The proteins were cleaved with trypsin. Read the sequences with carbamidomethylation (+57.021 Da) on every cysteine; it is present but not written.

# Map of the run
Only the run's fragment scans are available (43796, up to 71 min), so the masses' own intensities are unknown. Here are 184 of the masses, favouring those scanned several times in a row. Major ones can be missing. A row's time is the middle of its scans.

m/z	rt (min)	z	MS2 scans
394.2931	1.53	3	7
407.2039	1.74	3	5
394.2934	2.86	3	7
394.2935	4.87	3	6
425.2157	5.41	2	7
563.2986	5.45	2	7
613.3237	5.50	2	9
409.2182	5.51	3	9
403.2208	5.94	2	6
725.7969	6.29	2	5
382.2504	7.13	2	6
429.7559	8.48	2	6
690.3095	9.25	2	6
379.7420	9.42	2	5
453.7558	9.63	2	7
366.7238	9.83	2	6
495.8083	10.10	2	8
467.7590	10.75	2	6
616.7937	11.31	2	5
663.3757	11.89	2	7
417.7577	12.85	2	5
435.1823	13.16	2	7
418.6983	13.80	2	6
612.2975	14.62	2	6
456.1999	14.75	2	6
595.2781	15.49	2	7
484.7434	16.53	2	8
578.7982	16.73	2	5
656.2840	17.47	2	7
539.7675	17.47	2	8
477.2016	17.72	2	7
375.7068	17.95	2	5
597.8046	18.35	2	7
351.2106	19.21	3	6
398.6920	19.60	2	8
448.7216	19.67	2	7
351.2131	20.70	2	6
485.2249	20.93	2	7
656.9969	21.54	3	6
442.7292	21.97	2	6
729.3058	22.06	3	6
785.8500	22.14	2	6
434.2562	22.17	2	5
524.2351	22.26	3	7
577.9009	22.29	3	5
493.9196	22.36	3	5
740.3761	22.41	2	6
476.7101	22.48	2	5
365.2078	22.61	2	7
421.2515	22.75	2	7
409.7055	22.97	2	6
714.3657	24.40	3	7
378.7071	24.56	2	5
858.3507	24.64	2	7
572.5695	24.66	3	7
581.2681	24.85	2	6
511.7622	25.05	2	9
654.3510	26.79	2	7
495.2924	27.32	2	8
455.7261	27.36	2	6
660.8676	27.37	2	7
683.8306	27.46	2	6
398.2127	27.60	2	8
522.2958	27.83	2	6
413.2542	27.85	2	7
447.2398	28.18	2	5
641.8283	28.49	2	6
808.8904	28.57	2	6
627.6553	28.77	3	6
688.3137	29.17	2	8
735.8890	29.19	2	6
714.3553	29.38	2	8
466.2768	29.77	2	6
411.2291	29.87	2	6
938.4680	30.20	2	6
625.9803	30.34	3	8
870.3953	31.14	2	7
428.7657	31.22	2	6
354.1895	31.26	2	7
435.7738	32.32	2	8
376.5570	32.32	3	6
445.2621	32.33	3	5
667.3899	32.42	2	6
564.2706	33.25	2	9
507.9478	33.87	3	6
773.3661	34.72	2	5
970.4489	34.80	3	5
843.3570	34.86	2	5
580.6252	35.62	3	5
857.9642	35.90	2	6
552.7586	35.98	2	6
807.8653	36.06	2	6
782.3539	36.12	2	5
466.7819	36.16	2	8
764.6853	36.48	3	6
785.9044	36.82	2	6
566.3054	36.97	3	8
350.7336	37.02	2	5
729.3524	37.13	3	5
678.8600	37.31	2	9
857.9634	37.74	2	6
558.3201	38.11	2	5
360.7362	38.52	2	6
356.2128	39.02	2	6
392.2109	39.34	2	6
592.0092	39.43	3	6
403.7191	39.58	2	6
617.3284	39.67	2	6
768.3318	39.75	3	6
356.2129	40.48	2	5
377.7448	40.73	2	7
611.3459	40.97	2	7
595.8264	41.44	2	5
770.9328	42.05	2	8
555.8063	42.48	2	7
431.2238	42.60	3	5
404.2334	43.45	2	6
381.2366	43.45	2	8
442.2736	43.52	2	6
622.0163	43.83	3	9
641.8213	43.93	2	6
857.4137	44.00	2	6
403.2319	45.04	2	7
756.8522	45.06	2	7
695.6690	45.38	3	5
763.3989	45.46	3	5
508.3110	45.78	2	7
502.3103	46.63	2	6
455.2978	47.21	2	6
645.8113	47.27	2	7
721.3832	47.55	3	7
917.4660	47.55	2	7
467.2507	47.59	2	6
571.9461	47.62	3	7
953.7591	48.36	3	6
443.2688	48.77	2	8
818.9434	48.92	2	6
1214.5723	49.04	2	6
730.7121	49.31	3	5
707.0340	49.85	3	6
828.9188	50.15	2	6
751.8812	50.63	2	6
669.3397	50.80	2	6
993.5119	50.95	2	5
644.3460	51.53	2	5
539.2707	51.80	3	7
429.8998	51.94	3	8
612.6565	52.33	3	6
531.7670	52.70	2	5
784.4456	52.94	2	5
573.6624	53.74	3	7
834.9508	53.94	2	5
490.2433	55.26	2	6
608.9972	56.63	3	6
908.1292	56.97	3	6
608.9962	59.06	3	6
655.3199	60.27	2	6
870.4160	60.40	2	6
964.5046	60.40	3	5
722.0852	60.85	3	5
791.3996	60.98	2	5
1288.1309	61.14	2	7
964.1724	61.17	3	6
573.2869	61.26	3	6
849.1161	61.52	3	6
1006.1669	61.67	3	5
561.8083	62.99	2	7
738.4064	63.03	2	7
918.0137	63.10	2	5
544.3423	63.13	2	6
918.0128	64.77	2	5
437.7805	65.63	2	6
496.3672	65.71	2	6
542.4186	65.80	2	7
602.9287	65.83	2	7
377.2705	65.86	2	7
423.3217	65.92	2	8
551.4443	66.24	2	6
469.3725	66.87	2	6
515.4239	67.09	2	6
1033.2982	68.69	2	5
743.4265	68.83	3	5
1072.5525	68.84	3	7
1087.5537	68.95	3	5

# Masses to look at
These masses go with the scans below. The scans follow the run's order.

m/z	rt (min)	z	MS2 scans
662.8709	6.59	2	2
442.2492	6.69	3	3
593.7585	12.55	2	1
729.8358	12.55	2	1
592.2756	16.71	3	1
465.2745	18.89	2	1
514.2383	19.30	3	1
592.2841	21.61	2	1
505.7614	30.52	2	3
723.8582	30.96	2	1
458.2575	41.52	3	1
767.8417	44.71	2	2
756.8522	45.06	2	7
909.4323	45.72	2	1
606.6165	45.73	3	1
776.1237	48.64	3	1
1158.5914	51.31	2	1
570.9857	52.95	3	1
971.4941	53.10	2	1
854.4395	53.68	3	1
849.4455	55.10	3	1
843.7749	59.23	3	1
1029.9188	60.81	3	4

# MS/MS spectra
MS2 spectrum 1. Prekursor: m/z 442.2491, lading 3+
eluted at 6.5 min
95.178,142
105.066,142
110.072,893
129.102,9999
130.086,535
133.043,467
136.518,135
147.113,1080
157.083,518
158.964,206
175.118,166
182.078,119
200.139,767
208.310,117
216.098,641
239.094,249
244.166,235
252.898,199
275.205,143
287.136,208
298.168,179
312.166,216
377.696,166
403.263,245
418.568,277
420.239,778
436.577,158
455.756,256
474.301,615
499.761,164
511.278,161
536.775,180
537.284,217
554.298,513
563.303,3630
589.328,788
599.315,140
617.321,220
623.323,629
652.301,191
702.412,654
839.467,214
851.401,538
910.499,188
Peak labels:
mz,ion
147.113,y1
275.205,y2
403.263,y4
474.301,y5
589.328,y6
702.412,y7
839.467,y8
420.239,y8^2
910.499,y9
455.756,y9^2
563.303,y11^2
418.568,y12^3
200.139,b2
623.323,b6
312.166,b6^2
129.102,y1-18
130.086,y1-17
511.278,y10-17^2
554.298,y11-18^2
436.577,prec-17^3
216.098,int SQ
287.136,int SQA
110.072,imm(H)
Shortlist:
* AKSQAHIDAGAKK	99%

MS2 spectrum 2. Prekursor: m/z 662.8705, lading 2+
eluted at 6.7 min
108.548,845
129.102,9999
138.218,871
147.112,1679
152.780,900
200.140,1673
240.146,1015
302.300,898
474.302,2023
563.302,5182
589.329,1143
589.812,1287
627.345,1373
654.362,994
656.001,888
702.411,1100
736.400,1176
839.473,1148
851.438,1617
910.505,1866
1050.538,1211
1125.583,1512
Same neutral mass as scan 1, at another charge and at about the same time. Shared peaks include that scan's b2, y1, y5, y6, y7, y8, y9 and y11^2.
Peak labels:
mz,ion
147.112,y1
474.302,y5
589.329,y6
702.411,y7
839.473,y8
910.505,y9
1125.583,y11
563.302,y11^2
627.345,y12^2
200.140,b2
736.400,b7
851.438,b8
1050.538,b11
589.812,b12^2
129.102,y1-18
654.362,prec-17^2
Shortlist:
* AKSQAHIDAGAKK	99%

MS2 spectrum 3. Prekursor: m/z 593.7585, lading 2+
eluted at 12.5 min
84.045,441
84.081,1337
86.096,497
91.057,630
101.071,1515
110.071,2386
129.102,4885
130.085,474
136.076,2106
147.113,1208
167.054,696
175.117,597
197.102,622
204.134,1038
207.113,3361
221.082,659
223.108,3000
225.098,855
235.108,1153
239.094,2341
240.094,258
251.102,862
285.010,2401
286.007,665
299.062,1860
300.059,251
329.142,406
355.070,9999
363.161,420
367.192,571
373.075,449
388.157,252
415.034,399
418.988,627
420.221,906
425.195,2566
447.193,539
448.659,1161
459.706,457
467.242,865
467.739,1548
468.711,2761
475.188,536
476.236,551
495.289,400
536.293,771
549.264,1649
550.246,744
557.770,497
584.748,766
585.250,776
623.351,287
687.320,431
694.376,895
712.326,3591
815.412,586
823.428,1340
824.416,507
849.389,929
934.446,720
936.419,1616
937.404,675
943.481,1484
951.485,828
Peak labels:
mz,ion
175.117,y1
420.221,y4
549.264,y5
712.326,y6
849.389,y7
425.195,y7^2
936.419,y8
468.711,y8^2
550.246,y9^2
251.102,b2
475.188,b4
459.706,y8-18^2
223.108,a2
584.748,prec-18^2
585.250,prec-17^2
84.045,imm(E-18)
110.071,imm(H)
136.076,imm(Y)
Shortlist:
* SYSHYETGSR	99%

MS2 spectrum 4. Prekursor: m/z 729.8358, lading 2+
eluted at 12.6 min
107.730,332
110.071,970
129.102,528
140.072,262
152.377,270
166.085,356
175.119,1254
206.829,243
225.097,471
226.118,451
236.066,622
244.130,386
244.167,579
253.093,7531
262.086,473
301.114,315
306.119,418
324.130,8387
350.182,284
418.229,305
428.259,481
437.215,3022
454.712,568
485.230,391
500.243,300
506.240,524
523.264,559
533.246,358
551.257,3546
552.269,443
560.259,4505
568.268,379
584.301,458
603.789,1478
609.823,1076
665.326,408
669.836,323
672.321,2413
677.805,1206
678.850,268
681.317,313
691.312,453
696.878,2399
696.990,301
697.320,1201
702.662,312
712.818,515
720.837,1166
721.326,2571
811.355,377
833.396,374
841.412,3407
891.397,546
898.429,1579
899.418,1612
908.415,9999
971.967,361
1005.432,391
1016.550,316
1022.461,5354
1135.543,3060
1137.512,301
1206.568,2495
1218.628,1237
Peak labels:
mz,ion
175.119,y1
560.259,y4
697.320,y5
811.355,y6
908.415,y7
454.712,y7^2
1022.461,y8
1135.543,y9
568.268,y9^2
1206.568,y10
603.789,y10^2
672.321,y11^2
253.093,b2
324.130,b3
437.215,b4
551.257,b5
899.418,b8
891.397,y7-17
1005.432,y8-17
306.119,b3-18
533.246,b5-18
225.097,a2
523.264,a5
720.837,prec-18^2
721.326,prec-17^2
110.071,imm(H)
Shortlist:
* DHALNPNHPCQR	99%

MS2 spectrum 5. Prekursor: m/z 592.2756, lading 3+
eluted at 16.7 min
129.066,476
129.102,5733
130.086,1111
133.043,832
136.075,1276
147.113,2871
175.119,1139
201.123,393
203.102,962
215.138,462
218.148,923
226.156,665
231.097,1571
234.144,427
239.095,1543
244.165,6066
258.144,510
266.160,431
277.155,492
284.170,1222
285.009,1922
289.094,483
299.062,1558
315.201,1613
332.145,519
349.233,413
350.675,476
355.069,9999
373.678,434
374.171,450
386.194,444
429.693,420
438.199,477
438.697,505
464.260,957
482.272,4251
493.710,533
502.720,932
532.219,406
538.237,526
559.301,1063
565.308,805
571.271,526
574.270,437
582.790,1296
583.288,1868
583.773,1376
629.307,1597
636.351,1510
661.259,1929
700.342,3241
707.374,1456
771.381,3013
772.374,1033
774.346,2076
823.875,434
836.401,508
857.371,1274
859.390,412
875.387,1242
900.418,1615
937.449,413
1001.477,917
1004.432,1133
Peak labels:
mz,ion
147.113,y1
284.170,y2
482.272,y4
629.307,y5
700.342,y6
350.675,y6^2
771.381,y7
386.194,y7^2
900.418,y8
1001.477,y9
823.875,y14^2
129.066,b2
289.094,b3
532.219,b5
661.259,b6
774.346,b7
875.387,b8
438.199,b8^2
1004.432,b9
502.720,b9^2
538.237,b10^2
129.102,y1-18
130.086,y1-17
266.160,y2-18
464.260,y4-18
565.308,y5-64
857.371,b8-18
493.710,b9-18^2
133.043,imm(C(cam))
438.697,b8^2 M+1
Shortlist:
* AGCDKEITEAAM[Oxidation]PTHK	99%

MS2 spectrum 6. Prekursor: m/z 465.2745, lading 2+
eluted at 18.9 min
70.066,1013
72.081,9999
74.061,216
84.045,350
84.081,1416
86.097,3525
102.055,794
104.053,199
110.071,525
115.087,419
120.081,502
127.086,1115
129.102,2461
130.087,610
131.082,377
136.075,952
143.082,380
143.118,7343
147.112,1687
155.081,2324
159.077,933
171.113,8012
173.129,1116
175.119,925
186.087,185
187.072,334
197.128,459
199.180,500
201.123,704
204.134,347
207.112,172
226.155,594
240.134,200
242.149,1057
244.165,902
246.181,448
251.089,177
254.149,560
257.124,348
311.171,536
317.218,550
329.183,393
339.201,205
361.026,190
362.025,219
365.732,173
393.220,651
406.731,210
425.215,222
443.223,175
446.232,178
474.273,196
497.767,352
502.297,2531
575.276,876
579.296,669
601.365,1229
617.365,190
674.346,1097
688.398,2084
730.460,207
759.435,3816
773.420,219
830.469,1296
Peak labels:
mz,ion
147.112,y1
246.181,y2
317.218,y3
502.297,y5
601.365,y6
688.398,y7
759.435,y8
830.469,y9
171.113,b2
242.149,b3
329.183,b4
129.102,y1-18
130.087,y1-17
406.731,y9-18^2
311.171,b4-18
143.118,a2
115.087,int AA-28
131.082,int AS-28
143.082,int AA
159.077,int AS
186.087,int GQ
257.124,int GQA
72.081,imm(V)
84.045,imm(Q-17)
84.081,imm(K-17)
Shortlist:
* VAASVGQAVK	99%

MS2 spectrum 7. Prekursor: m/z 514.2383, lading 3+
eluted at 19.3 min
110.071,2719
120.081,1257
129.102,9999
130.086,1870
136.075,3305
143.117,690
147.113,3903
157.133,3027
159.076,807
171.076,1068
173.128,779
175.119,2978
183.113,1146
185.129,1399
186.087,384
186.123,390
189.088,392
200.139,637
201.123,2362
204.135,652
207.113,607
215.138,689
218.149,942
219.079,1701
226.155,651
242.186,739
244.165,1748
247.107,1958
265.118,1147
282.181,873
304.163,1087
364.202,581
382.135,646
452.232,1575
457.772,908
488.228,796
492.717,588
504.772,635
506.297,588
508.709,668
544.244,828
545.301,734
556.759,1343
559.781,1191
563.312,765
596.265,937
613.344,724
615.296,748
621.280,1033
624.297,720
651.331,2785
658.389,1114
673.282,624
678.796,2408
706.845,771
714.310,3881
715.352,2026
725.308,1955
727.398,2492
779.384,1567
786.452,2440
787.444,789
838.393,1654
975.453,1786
Peak labels:
mz,ion
175.119,y1
304.163,y2
596.265,y4
725.308,y5
838.393,y6
975.453,y7
488.228,y7^2
556.759,y8^2
621.280,y9^2
678.796,y10^2
714.310,y11^2
185.129,b2
157.133,a2
382.135,int DEH
110.071,imm(H)
136.075,imm(Y)
Shortlist:
* LADEHHIEYEER	99%

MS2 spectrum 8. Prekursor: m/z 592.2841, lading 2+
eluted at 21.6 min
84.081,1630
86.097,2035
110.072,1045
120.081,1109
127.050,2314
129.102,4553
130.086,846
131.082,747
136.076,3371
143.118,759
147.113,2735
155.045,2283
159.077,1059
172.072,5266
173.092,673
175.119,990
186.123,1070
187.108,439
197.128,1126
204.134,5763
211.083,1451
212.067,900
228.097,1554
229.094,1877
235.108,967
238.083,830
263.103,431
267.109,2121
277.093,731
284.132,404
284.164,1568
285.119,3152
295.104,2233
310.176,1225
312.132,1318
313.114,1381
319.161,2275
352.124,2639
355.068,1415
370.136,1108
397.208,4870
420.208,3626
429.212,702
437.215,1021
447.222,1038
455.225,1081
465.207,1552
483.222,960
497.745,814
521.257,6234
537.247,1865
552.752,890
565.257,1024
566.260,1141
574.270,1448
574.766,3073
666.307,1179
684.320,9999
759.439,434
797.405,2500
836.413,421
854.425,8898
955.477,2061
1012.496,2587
Peak labels:
mz,ion
147.113,y1
204.134,y2
319.161,y3
420.208,y4
521.257,y5
684.320,y6
797.405,y7
854.425,y8
955.477,y9
1012.496,y10
172.072,b2
229.094,b3
129.102,y1-18
130.086,y1-17
186.123,y2-18
187.108,y2-17
666.307,y6-18
836.413,y8-18
497.745,y10-18^2
155.045,b2-17
211.083,b3-18
212.067,b3-17
312.132,b4-18
313.114,b4-17
370.136,b5-17
483.222,b6-17
131.082,int GT-28
159.077,int GT
84.081,imm(K-17)
86.097,imm(L/I)
136.076,imm(Y)
Shortlist:
* GNGTGLYTTDGK	99%

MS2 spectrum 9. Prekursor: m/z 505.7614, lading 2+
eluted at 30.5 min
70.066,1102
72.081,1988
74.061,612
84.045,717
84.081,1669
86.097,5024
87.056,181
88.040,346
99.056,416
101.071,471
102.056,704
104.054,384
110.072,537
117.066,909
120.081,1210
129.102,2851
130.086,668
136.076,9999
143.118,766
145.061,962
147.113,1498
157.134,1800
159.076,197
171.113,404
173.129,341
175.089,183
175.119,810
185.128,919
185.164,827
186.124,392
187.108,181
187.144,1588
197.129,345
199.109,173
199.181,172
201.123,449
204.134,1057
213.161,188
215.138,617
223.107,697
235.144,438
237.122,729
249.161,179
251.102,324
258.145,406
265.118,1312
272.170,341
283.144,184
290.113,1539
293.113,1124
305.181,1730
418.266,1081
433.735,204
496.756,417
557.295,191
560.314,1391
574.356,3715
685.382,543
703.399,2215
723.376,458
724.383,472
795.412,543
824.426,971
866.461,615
Peak labels:
mz,ion
147.113,y1
204.134,y2
305.181,y3
418.266,y4
574.356,y6
703.399,y7
866.461,y8
433.735,y8^2
145.061,b2
129.102,y1-18
130.086,y1-17
186.124,y2-18
187.108,y2-17
685.382,y7-18
290.113,b3-18
117.066,a2
496.756,prec-18^2
159.076,int TG
185.164,int VL-28
187.144,int LT-28
197.129,int LT-18
213.161,int VL
215.138,int LT
223.107,int SY-28
251.102,int SY
265.118,int YE-28
293.113,int YE
72.081,imm(V)
74.061,imm(T)
84.045,imm(E-18)
84.081,imm(K-17)
86.097,imm(L/I)
102.056,imm(E)
136.076,imm(Y)
Shortlist:
* GSYEGVLTGK	99%

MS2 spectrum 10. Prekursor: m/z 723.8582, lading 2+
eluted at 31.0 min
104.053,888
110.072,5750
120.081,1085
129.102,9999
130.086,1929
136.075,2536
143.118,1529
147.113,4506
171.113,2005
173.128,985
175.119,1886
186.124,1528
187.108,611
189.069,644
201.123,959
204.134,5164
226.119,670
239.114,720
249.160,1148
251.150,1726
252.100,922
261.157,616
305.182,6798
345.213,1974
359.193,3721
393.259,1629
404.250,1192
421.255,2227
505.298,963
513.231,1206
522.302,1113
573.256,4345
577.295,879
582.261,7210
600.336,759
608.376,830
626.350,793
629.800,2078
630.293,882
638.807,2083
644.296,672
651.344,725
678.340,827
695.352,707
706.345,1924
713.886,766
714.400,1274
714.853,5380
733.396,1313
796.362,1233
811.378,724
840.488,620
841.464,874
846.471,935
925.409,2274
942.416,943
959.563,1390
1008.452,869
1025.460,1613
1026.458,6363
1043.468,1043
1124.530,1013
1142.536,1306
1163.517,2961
Peak labels:
mz,ion
147.113,y1
204.134,y2
305.182,y3
404.250,y4
505.298,y5
796.362,y7
925.409,y8
1026.458,y9
1163.517,y10
582.261,y10^2
638.807,y11^2
695.352,y12^2
171.113,b2
421.255,b4
522.302,b5
651.344,b6
811.378,b7
942.416,b8
1043.468,b9
1142.536,b10
129.102,y1-18
130.086,y1-17
186.124,y2-18
187.108,y2-17
1008.452,y9-18
573.256,y10-18^2
629.800,y11-18^2
630.293,y11-17^2
1025.460,b9-18
513.231,b9-18^2
1124.530,b10-18
143.118,a2
393.259,a4
714.853,prec-18^2
173.128,int TV-28
201.123,int TV
239.114,int HT
251.150,int LH
359.193,int TVTG
104.053,imm(M)
110.072,imm(H)
Shortlist:
* GLLHTECMTVTGK	99%

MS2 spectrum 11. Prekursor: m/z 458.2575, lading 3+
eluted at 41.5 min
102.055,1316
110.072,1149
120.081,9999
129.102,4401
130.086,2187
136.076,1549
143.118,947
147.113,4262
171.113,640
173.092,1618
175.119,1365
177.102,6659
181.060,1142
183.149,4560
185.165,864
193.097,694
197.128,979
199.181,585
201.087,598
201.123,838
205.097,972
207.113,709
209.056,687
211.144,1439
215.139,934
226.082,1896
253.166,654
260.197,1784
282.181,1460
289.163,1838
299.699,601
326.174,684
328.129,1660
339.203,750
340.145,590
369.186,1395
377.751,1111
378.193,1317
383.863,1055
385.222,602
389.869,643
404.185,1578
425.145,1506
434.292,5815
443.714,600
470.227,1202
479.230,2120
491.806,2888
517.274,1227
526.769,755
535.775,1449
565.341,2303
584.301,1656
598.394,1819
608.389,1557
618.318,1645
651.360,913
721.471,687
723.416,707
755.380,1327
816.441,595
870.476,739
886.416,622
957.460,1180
Peak labels:
mz,ion
147.113,y1
260.197,y2
598.394,y6
299.699,y6^2
377.751,y7^2
434.292,y8^2
491.806,y9^2
565.341,y10^2
129.102,y1-18
130.086,y1-17
226.082,b2-18
102.055,a1
339.203,int PAGI
385.222,int DLR
120.081,imm(F)
Shortlist:
* ENFDLRPAGIIK	99%
Probably mixed in: GFPIAMHTLDGGR/3 at m/z 457.90, with y1 175.119, b2 205.097, y3 289.163, y5 517.274, y6 618.318, y7 755.380, y8 886.416, y9 957.460

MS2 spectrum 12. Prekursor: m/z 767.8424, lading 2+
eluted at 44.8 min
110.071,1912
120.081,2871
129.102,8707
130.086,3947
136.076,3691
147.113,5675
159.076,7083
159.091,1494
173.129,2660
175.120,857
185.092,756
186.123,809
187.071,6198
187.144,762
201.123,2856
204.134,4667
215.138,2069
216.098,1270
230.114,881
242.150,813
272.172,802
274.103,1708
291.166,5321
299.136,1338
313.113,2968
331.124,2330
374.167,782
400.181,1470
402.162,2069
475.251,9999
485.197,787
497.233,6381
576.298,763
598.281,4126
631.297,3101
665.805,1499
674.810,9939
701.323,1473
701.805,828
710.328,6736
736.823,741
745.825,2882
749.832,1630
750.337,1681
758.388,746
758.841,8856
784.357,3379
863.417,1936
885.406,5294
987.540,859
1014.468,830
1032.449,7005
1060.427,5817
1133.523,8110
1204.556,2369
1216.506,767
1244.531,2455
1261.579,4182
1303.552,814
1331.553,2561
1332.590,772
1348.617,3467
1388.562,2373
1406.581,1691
Peak labels: no ion series assigned
Shortlist: no confident match

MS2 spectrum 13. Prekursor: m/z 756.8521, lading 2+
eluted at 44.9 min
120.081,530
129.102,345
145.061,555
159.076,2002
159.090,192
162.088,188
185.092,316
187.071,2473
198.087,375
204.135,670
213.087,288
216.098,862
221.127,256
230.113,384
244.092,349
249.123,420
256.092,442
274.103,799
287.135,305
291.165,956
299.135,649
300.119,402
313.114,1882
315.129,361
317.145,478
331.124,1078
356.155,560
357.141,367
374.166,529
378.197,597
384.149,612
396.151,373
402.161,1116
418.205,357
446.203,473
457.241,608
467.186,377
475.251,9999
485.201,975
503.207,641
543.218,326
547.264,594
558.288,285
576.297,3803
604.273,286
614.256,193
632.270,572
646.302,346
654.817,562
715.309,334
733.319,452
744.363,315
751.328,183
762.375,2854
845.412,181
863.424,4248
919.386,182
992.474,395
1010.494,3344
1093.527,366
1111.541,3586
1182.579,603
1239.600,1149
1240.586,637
Peak labels:
mz,ion
204.135,y2
291.165,y3
378.197,y4
475.251,y5
576.297,y6
762.375,y7
863.424,y8
1010.494,y9
1111.541,y10
1182.579,y11
1239.600,y12
187.071,b2
274.103,b3
331.124,b4
402.161,b5
503.207,b6
751.328,b8
129.102,y1-18
457.241,y5-18
558.288,y6-18
744.363,y7-18
845.412,y8-18
992.474,y9-18
1093.527,y10-18
547.264,y10-18^2
654.817,y13-18^2
256.092,b3-18
313.114,b4-18
384.149,b5-18
485.201,b6-18
632.270,b7-18
733.319,b8-18
919.386,b9-18
159.076,a2
374.166,a5
145.061,int SG
185.092,int PS
198.087,int ASG-18
216.098,int ASG
221.127,int TF-28
230.113,int GAT
249.123,int TF
287.135,int ASGA
317.145,int SGAT
120.081,imm(F)
159.090,imm(W)
Shortlist:
* DASGATFTWTPSSGK	99%

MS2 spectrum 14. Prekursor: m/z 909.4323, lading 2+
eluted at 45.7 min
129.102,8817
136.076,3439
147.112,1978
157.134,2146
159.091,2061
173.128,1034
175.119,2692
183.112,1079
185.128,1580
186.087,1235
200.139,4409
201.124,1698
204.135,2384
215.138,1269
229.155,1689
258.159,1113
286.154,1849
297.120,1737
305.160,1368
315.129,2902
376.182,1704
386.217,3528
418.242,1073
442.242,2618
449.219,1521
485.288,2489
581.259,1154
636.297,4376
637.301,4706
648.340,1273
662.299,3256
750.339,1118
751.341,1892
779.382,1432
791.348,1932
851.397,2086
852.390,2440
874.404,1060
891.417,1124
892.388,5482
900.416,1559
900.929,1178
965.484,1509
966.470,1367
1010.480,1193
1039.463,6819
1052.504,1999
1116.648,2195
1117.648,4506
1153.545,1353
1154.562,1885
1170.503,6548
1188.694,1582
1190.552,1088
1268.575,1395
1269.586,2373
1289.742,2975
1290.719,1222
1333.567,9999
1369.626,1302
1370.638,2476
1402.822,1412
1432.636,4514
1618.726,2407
Peak labels:
mz,ion
175.119,y1
662.299,y6
791.348,y7
892.388,y8
1039.463,y9
1170.503,y10
1333.567,y11
1432.636,y12
1618.726,y13
200.139,b2
386.217,b3
485.288,b4
648.340,b5
779.382,b6
183.112,b2-17
1010.480,b8-17
900.416,prec-18^2
186.087,int NA
258.159,int WV-28
286.154,int WV
449.219,int WVY
136.076,imm(Y)
159.091,imm(W)
Shortlist:
* AKWVYMFTEGNANMR	90%

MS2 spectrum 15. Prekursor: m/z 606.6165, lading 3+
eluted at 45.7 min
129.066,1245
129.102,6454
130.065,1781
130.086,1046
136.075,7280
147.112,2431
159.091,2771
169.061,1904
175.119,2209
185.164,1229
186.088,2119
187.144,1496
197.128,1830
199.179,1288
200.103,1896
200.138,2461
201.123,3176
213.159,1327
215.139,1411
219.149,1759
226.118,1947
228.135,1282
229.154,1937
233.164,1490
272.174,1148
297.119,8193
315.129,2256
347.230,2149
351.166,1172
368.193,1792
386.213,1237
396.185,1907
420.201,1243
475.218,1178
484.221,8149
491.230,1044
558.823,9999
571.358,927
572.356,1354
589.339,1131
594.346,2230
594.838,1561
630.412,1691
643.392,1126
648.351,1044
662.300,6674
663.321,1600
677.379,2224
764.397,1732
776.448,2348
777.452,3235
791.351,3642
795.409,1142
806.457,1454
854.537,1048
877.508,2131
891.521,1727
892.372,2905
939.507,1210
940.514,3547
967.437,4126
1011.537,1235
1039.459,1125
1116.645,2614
The same neutral mass as scan 14, in a different charge state and at about the same time. The peaks in common include that scan's b2, b3, b5, y1, y6, y7 and y9.
Peak labels:
mz,ion
175.119,y1
420.201,y3
491.230,y4
662.300,y6
791.351,y7
1039.459,y9
200.138,b2
386.213,b3
648.351,b5
136.075,imm(Y)
159.091,imm(W)
Shortlist:
* AKWVYMFTEGNANMR	90%

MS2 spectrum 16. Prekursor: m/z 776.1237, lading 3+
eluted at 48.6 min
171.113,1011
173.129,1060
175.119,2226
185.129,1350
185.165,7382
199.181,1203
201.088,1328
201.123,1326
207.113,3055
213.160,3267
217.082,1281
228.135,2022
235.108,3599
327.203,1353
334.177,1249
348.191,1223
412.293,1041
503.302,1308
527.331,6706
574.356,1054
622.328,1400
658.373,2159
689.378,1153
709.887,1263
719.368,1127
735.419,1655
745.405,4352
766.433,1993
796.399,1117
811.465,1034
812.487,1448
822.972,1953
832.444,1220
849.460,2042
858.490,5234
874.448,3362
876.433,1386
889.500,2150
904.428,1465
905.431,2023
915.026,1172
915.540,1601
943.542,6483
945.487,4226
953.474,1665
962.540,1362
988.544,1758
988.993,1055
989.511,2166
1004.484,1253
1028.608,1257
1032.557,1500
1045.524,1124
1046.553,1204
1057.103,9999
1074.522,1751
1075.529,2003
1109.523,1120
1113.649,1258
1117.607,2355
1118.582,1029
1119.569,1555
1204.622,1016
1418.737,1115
Peak labels:
mz,ion
175.119,y1
503.302,y4
719.368,y6
832.444,y7
988.544,y9
709.887,y13^2
766.433,y14^2
822.972,y15^2
858.490,y16^2
915.026,y17^2
943.542,y18^2
1028.608,y20^2
1057.103,y21^2
1113.649,y22^2
213.160,b2
327.203,b4
185.165,a2
228.135,int LGG
Shortlist:
* VLGGLGIAILSTNKGVITDKEAR picked at isotope +1	99%

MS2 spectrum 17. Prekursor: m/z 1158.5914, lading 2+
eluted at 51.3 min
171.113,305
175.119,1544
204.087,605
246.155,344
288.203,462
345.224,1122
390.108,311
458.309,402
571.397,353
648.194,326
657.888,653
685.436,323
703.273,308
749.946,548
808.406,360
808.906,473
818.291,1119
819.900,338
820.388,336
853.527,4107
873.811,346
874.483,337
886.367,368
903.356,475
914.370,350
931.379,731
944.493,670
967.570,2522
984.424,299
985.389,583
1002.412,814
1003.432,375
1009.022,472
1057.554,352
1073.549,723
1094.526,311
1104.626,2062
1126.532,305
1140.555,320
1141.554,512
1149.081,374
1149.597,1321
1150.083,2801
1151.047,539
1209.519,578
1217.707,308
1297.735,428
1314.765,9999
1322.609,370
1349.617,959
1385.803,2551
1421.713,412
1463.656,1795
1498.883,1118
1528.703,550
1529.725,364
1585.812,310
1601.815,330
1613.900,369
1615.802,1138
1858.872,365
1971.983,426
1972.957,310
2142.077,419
Peak labels:
mz,ion
175.119,y1
288.203,y2
345.224,y3
458.309,y4
571.397,y5
685.436,y6
853.527,y8
967.570,y9
1104.626,y10
1217.707,y11
1314.765,y12
657.888,y12^2
1385.803,y13
1498.883,y14
749.946,y14^2
1613.900,y15
944.493,y17^2
1009.022,y18^2
1073.549,y19^2
171.113,b2
703.273,b6
818.291,b7
931.379,b8
1002.412,b9
1349.617,b12
1463.656,b13
1858.872,b17
1971.983,b18
2142.077,b20
1297.735,y12-17
985.389,b9-17
1149.597,prec-18^2
1150.083,prec-17^2
390.108,int CND
Shortlist:
* AVEECNDLAPLHNPANLIGIR	99%

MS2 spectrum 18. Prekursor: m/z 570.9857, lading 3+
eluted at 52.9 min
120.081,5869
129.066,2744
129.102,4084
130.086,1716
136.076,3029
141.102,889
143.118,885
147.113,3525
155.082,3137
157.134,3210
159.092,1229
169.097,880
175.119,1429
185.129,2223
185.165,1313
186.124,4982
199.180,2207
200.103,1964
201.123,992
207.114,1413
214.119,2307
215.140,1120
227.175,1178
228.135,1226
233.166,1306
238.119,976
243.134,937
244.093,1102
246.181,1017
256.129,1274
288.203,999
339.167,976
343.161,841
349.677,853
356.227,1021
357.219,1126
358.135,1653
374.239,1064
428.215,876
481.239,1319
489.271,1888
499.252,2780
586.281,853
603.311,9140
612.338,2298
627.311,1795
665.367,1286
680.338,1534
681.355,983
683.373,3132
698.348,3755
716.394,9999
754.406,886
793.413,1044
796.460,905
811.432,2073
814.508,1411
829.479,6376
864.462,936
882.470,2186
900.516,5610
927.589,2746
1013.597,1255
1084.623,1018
Peak labels:
mz,ion
147.113,y1
246.181,y2
374.239,y3
489.271,y4
603.311,y5
716.394,y6
829.479,y7
900.516,y8
1013.597,y9
129.066,b2
200.103,b3
627.311,b8
698.348,b9
811.432,b10
882.470,b11
129.102,y1-18
130.086,y1-17
356.227,y3-18
586.281,y5-17
680.338,b9-18
864.462,b11-18
141.102,int AP-28
155.082,int PG
157.134,int AL-28
169.097,int AP
185.129,int AL
199.180,int LL-28
227.175,int LL
228.135,int LN
238.119,int PGT-18
244.093,int DQ
256.129,int PGT
343.161,int LND
358.135,int NDQ
428.215,int PGTTA
499.252,int PGTTAA
Shortlist:
* AGAPGTTAALALLNDQVK	99%

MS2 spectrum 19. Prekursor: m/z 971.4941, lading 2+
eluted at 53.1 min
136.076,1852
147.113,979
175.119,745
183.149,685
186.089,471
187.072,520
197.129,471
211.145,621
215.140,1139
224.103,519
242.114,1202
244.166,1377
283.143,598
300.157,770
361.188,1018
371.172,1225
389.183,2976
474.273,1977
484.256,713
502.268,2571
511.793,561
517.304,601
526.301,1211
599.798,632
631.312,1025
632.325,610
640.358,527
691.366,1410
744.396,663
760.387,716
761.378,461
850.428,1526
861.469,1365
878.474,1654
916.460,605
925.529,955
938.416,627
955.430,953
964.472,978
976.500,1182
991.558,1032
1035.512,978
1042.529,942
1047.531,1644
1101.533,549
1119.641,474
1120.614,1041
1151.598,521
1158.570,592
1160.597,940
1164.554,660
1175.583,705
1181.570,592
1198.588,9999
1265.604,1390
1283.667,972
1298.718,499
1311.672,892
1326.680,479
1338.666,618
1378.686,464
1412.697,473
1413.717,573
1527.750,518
Peak labels:
mz,ion
147.113,y1
244.166,y2
526.301,y5
916.460,y8
1101.533,y10
1198.588,y11
599.798,y11^2
1311.672,y12
850.428,y16^2
631.312,b6
744.396,b7
1181.570,y11-17
1527.750,y14-18
215.140,a2
224.103,int PGS-18
242.114,int PGS
283.143,int PGQ
389.183,int PGSF
502.268,int PGSFI
Shortlist:
* EIPGSFIPGQFENPANPK	90%

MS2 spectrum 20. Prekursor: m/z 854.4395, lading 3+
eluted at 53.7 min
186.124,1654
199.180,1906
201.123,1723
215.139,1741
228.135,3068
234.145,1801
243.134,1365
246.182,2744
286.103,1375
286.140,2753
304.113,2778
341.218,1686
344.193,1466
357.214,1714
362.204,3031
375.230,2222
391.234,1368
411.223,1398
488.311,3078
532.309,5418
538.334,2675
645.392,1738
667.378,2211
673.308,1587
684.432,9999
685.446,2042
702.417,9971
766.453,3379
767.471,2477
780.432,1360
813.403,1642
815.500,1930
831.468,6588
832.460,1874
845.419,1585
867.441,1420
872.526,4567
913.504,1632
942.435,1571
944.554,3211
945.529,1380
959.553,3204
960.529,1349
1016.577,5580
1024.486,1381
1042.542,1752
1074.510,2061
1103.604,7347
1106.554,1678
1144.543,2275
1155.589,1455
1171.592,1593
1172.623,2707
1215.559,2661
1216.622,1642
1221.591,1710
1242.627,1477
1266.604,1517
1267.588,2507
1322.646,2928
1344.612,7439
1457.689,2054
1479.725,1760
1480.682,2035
Peak labels:
mz,ion
246.182,y2
375.230,y3
488.311,y4
684.432,y6
831.468,y7
944.554,y8
1172.623,y10
538.334,b6
667.378,b7
766.453,b8
913.504,b9
1042.542,b10
1171.592,b11
1242.627,b12
357.214,y3-18
767.471,y7-64
1155.589,y10-17
1144.543,y20-17^2
411.223,int PAIE
Shortlist:
* AGKPAIEVFEEAM[Oxidation]NNIM[Oxidation]PVLEVK	99%

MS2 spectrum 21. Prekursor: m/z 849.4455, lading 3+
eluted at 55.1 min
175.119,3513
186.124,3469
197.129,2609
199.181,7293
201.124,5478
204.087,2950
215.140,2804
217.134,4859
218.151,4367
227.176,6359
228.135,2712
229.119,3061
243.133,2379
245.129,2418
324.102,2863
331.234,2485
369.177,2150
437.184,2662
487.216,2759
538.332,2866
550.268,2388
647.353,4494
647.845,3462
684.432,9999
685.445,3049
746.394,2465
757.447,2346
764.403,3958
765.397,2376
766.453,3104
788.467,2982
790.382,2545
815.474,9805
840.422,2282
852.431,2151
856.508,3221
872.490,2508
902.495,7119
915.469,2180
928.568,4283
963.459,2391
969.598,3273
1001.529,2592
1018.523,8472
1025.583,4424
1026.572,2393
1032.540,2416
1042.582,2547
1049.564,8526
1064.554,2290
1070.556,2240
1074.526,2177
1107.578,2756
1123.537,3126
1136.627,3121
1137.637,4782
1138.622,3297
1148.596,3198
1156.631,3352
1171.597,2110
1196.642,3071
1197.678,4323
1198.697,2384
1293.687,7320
Peak labels:
mz,ion
684.432,y6
815.474,y7
928.568,y8
1042.582,y9
1156.631,y10
538.332,b6
766.453,b8
1171.597,b11
1025.583,y9-17
1138.622,y10-18
Shortlist:
* AGKPAIEVFEEAM[Oxidation]NNIMPVLEVK picked at isotope +1	90%

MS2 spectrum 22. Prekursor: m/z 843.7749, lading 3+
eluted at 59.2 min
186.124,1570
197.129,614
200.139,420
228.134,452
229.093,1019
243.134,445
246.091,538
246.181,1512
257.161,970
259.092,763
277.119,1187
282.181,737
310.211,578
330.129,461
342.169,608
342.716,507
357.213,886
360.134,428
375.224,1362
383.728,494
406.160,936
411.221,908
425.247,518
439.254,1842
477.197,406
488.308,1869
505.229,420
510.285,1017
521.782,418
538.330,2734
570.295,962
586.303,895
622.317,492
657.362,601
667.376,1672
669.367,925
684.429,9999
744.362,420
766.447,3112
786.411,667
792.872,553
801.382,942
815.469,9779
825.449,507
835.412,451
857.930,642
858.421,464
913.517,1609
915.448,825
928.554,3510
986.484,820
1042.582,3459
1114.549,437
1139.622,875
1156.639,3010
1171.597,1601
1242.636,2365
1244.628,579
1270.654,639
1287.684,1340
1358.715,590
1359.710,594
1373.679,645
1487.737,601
Relative to scan 20, the neutral mass is about 31.99 Da lighter. Shared peaks include that scan's b8, b9, b11, b12, y2, y3, y4 and y6.
Peak labels:
mz,ion
246.181,y2
375.224,y3
488.308,y4
684.429,y6
342.716,y6^2
815.469,y7
928.554,y8
1156.639,y10
1287.684,y11
1358.715,y12
257.161,b3
425.247,b5
538.330,b6
667.376,b7
766.447,b8
383.728,b8^2
913.517,b9
521.782,b10^2
1171.597,b11
586.303,b11^2
1242.636,b12
1373.679,b13
744.362,b14^2
801.382,b15^2
857.930,b16^2
357.213,y3-18
1139.622,y10-17
1270.654,y11-17
792.872,b15-17^2
186.124,int GK
197.129,int PV
200.139,int NI-28
228.134,int NI
229.093,int NN
243.134,int IE
246.091,int MN
259.092,int EE
277.119,int FE
282.181,int PAI
310.211,int PVL
330.129,int EEA
360.134,int MNN
406.160,int FEE
411.221,int PAIE
439.254,int PVLE
477.197,int FEEA
505.229,int EVFE
657.362,int PAIEVF
1359.710,y12 M+1
Shortlist:
* AGKPAIEVFEEAMNNIMPVLEVK	99%

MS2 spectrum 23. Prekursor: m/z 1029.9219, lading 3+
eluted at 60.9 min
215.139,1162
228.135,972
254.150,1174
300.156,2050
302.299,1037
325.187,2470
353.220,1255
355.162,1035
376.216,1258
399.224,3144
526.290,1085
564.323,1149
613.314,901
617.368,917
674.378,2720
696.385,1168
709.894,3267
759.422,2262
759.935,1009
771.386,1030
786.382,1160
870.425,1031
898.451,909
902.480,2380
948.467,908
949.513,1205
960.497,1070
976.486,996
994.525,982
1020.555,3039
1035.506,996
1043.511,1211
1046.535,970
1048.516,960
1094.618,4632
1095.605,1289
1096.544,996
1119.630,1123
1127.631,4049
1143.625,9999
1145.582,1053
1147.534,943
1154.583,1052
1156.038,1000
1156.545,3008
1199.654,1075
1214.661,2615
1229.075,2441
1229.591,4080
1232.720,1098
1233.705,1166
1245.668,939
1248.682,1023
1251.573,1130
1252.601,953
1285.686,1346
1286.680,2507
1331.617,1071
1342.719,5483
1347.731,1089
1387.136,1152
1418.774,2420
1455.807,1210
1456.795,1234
Peak labels:
mz,ion
1143.625,y11
1214.661,y12
1285.686,y13
1342.719,y14
1455.807,y15
300.156,b3
399.224,b4
1094.618,b11
1248.682,b13
215.139,a2
228.135,int GVA
254.150,int GVP
325.187,int PGVA
1286.680,y13 M+1
Shortlist:
* ELGVPLVTGDIPGVAVILGAAPTTEEGVALVK picked at isotope +2	80%
* ELGVPLVTGDIPGVAVILGSAPSVEEGVALVK picked at isotope +2	10%
* anything else	10%

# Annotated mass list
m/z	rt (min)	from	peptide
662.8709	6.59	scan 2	AKSQAHIDAGAKK
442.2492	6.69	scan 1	AKSQAHIDAGAKK
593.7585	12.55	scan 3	SYSHYETGSR
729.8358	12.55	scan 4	DHALNPNHPCQR
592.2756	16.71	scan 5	AGCDKEITEAAM[Oxidation]PTHK
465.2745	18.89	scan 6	VAASVGQAVK
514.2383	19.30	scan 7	LADEHHIEYEER
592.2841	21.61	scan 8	GNGTGLYTTDGK
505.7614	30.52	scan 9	GSYEGVLTGK
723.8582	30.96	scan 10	GLLHTECMTVTGK
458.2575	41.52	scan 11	ENFDLRPAGIIK
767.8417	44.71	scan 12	not assigned
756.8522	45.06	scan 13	DASGATFTWTPSSGK
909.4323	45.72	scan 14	AKWVYMFTEGNANMR
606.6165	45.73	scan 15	AKWVYMFTEGNANMR
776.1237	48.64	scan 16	VLGGLGIAILSTNKGVITDKEAR picked at isotope +1
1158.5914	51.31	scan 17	AVEECNDLAPLHNPANLIGIR
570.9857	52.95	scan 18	AGAPGTTAALALLNDQVK
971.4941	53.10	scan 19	EIPGSFIPGQFENPANPK
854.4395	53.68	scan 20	AGKPAIEVFEEAM[Oxidation]NNIM[Oxidation]PVLEVK
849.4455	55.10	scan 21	AGKPAIEVFEEAM[Oxidation]NNIMPVLEVK picked at isotope +1
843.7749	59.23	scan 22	AGKPAIEVFEEAMNNIMPVLEVK
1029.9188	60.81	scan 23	ELGVPLVTGDIPGVAVILGAAPTTEEGVALVK picked at isotope +2 (uncertain)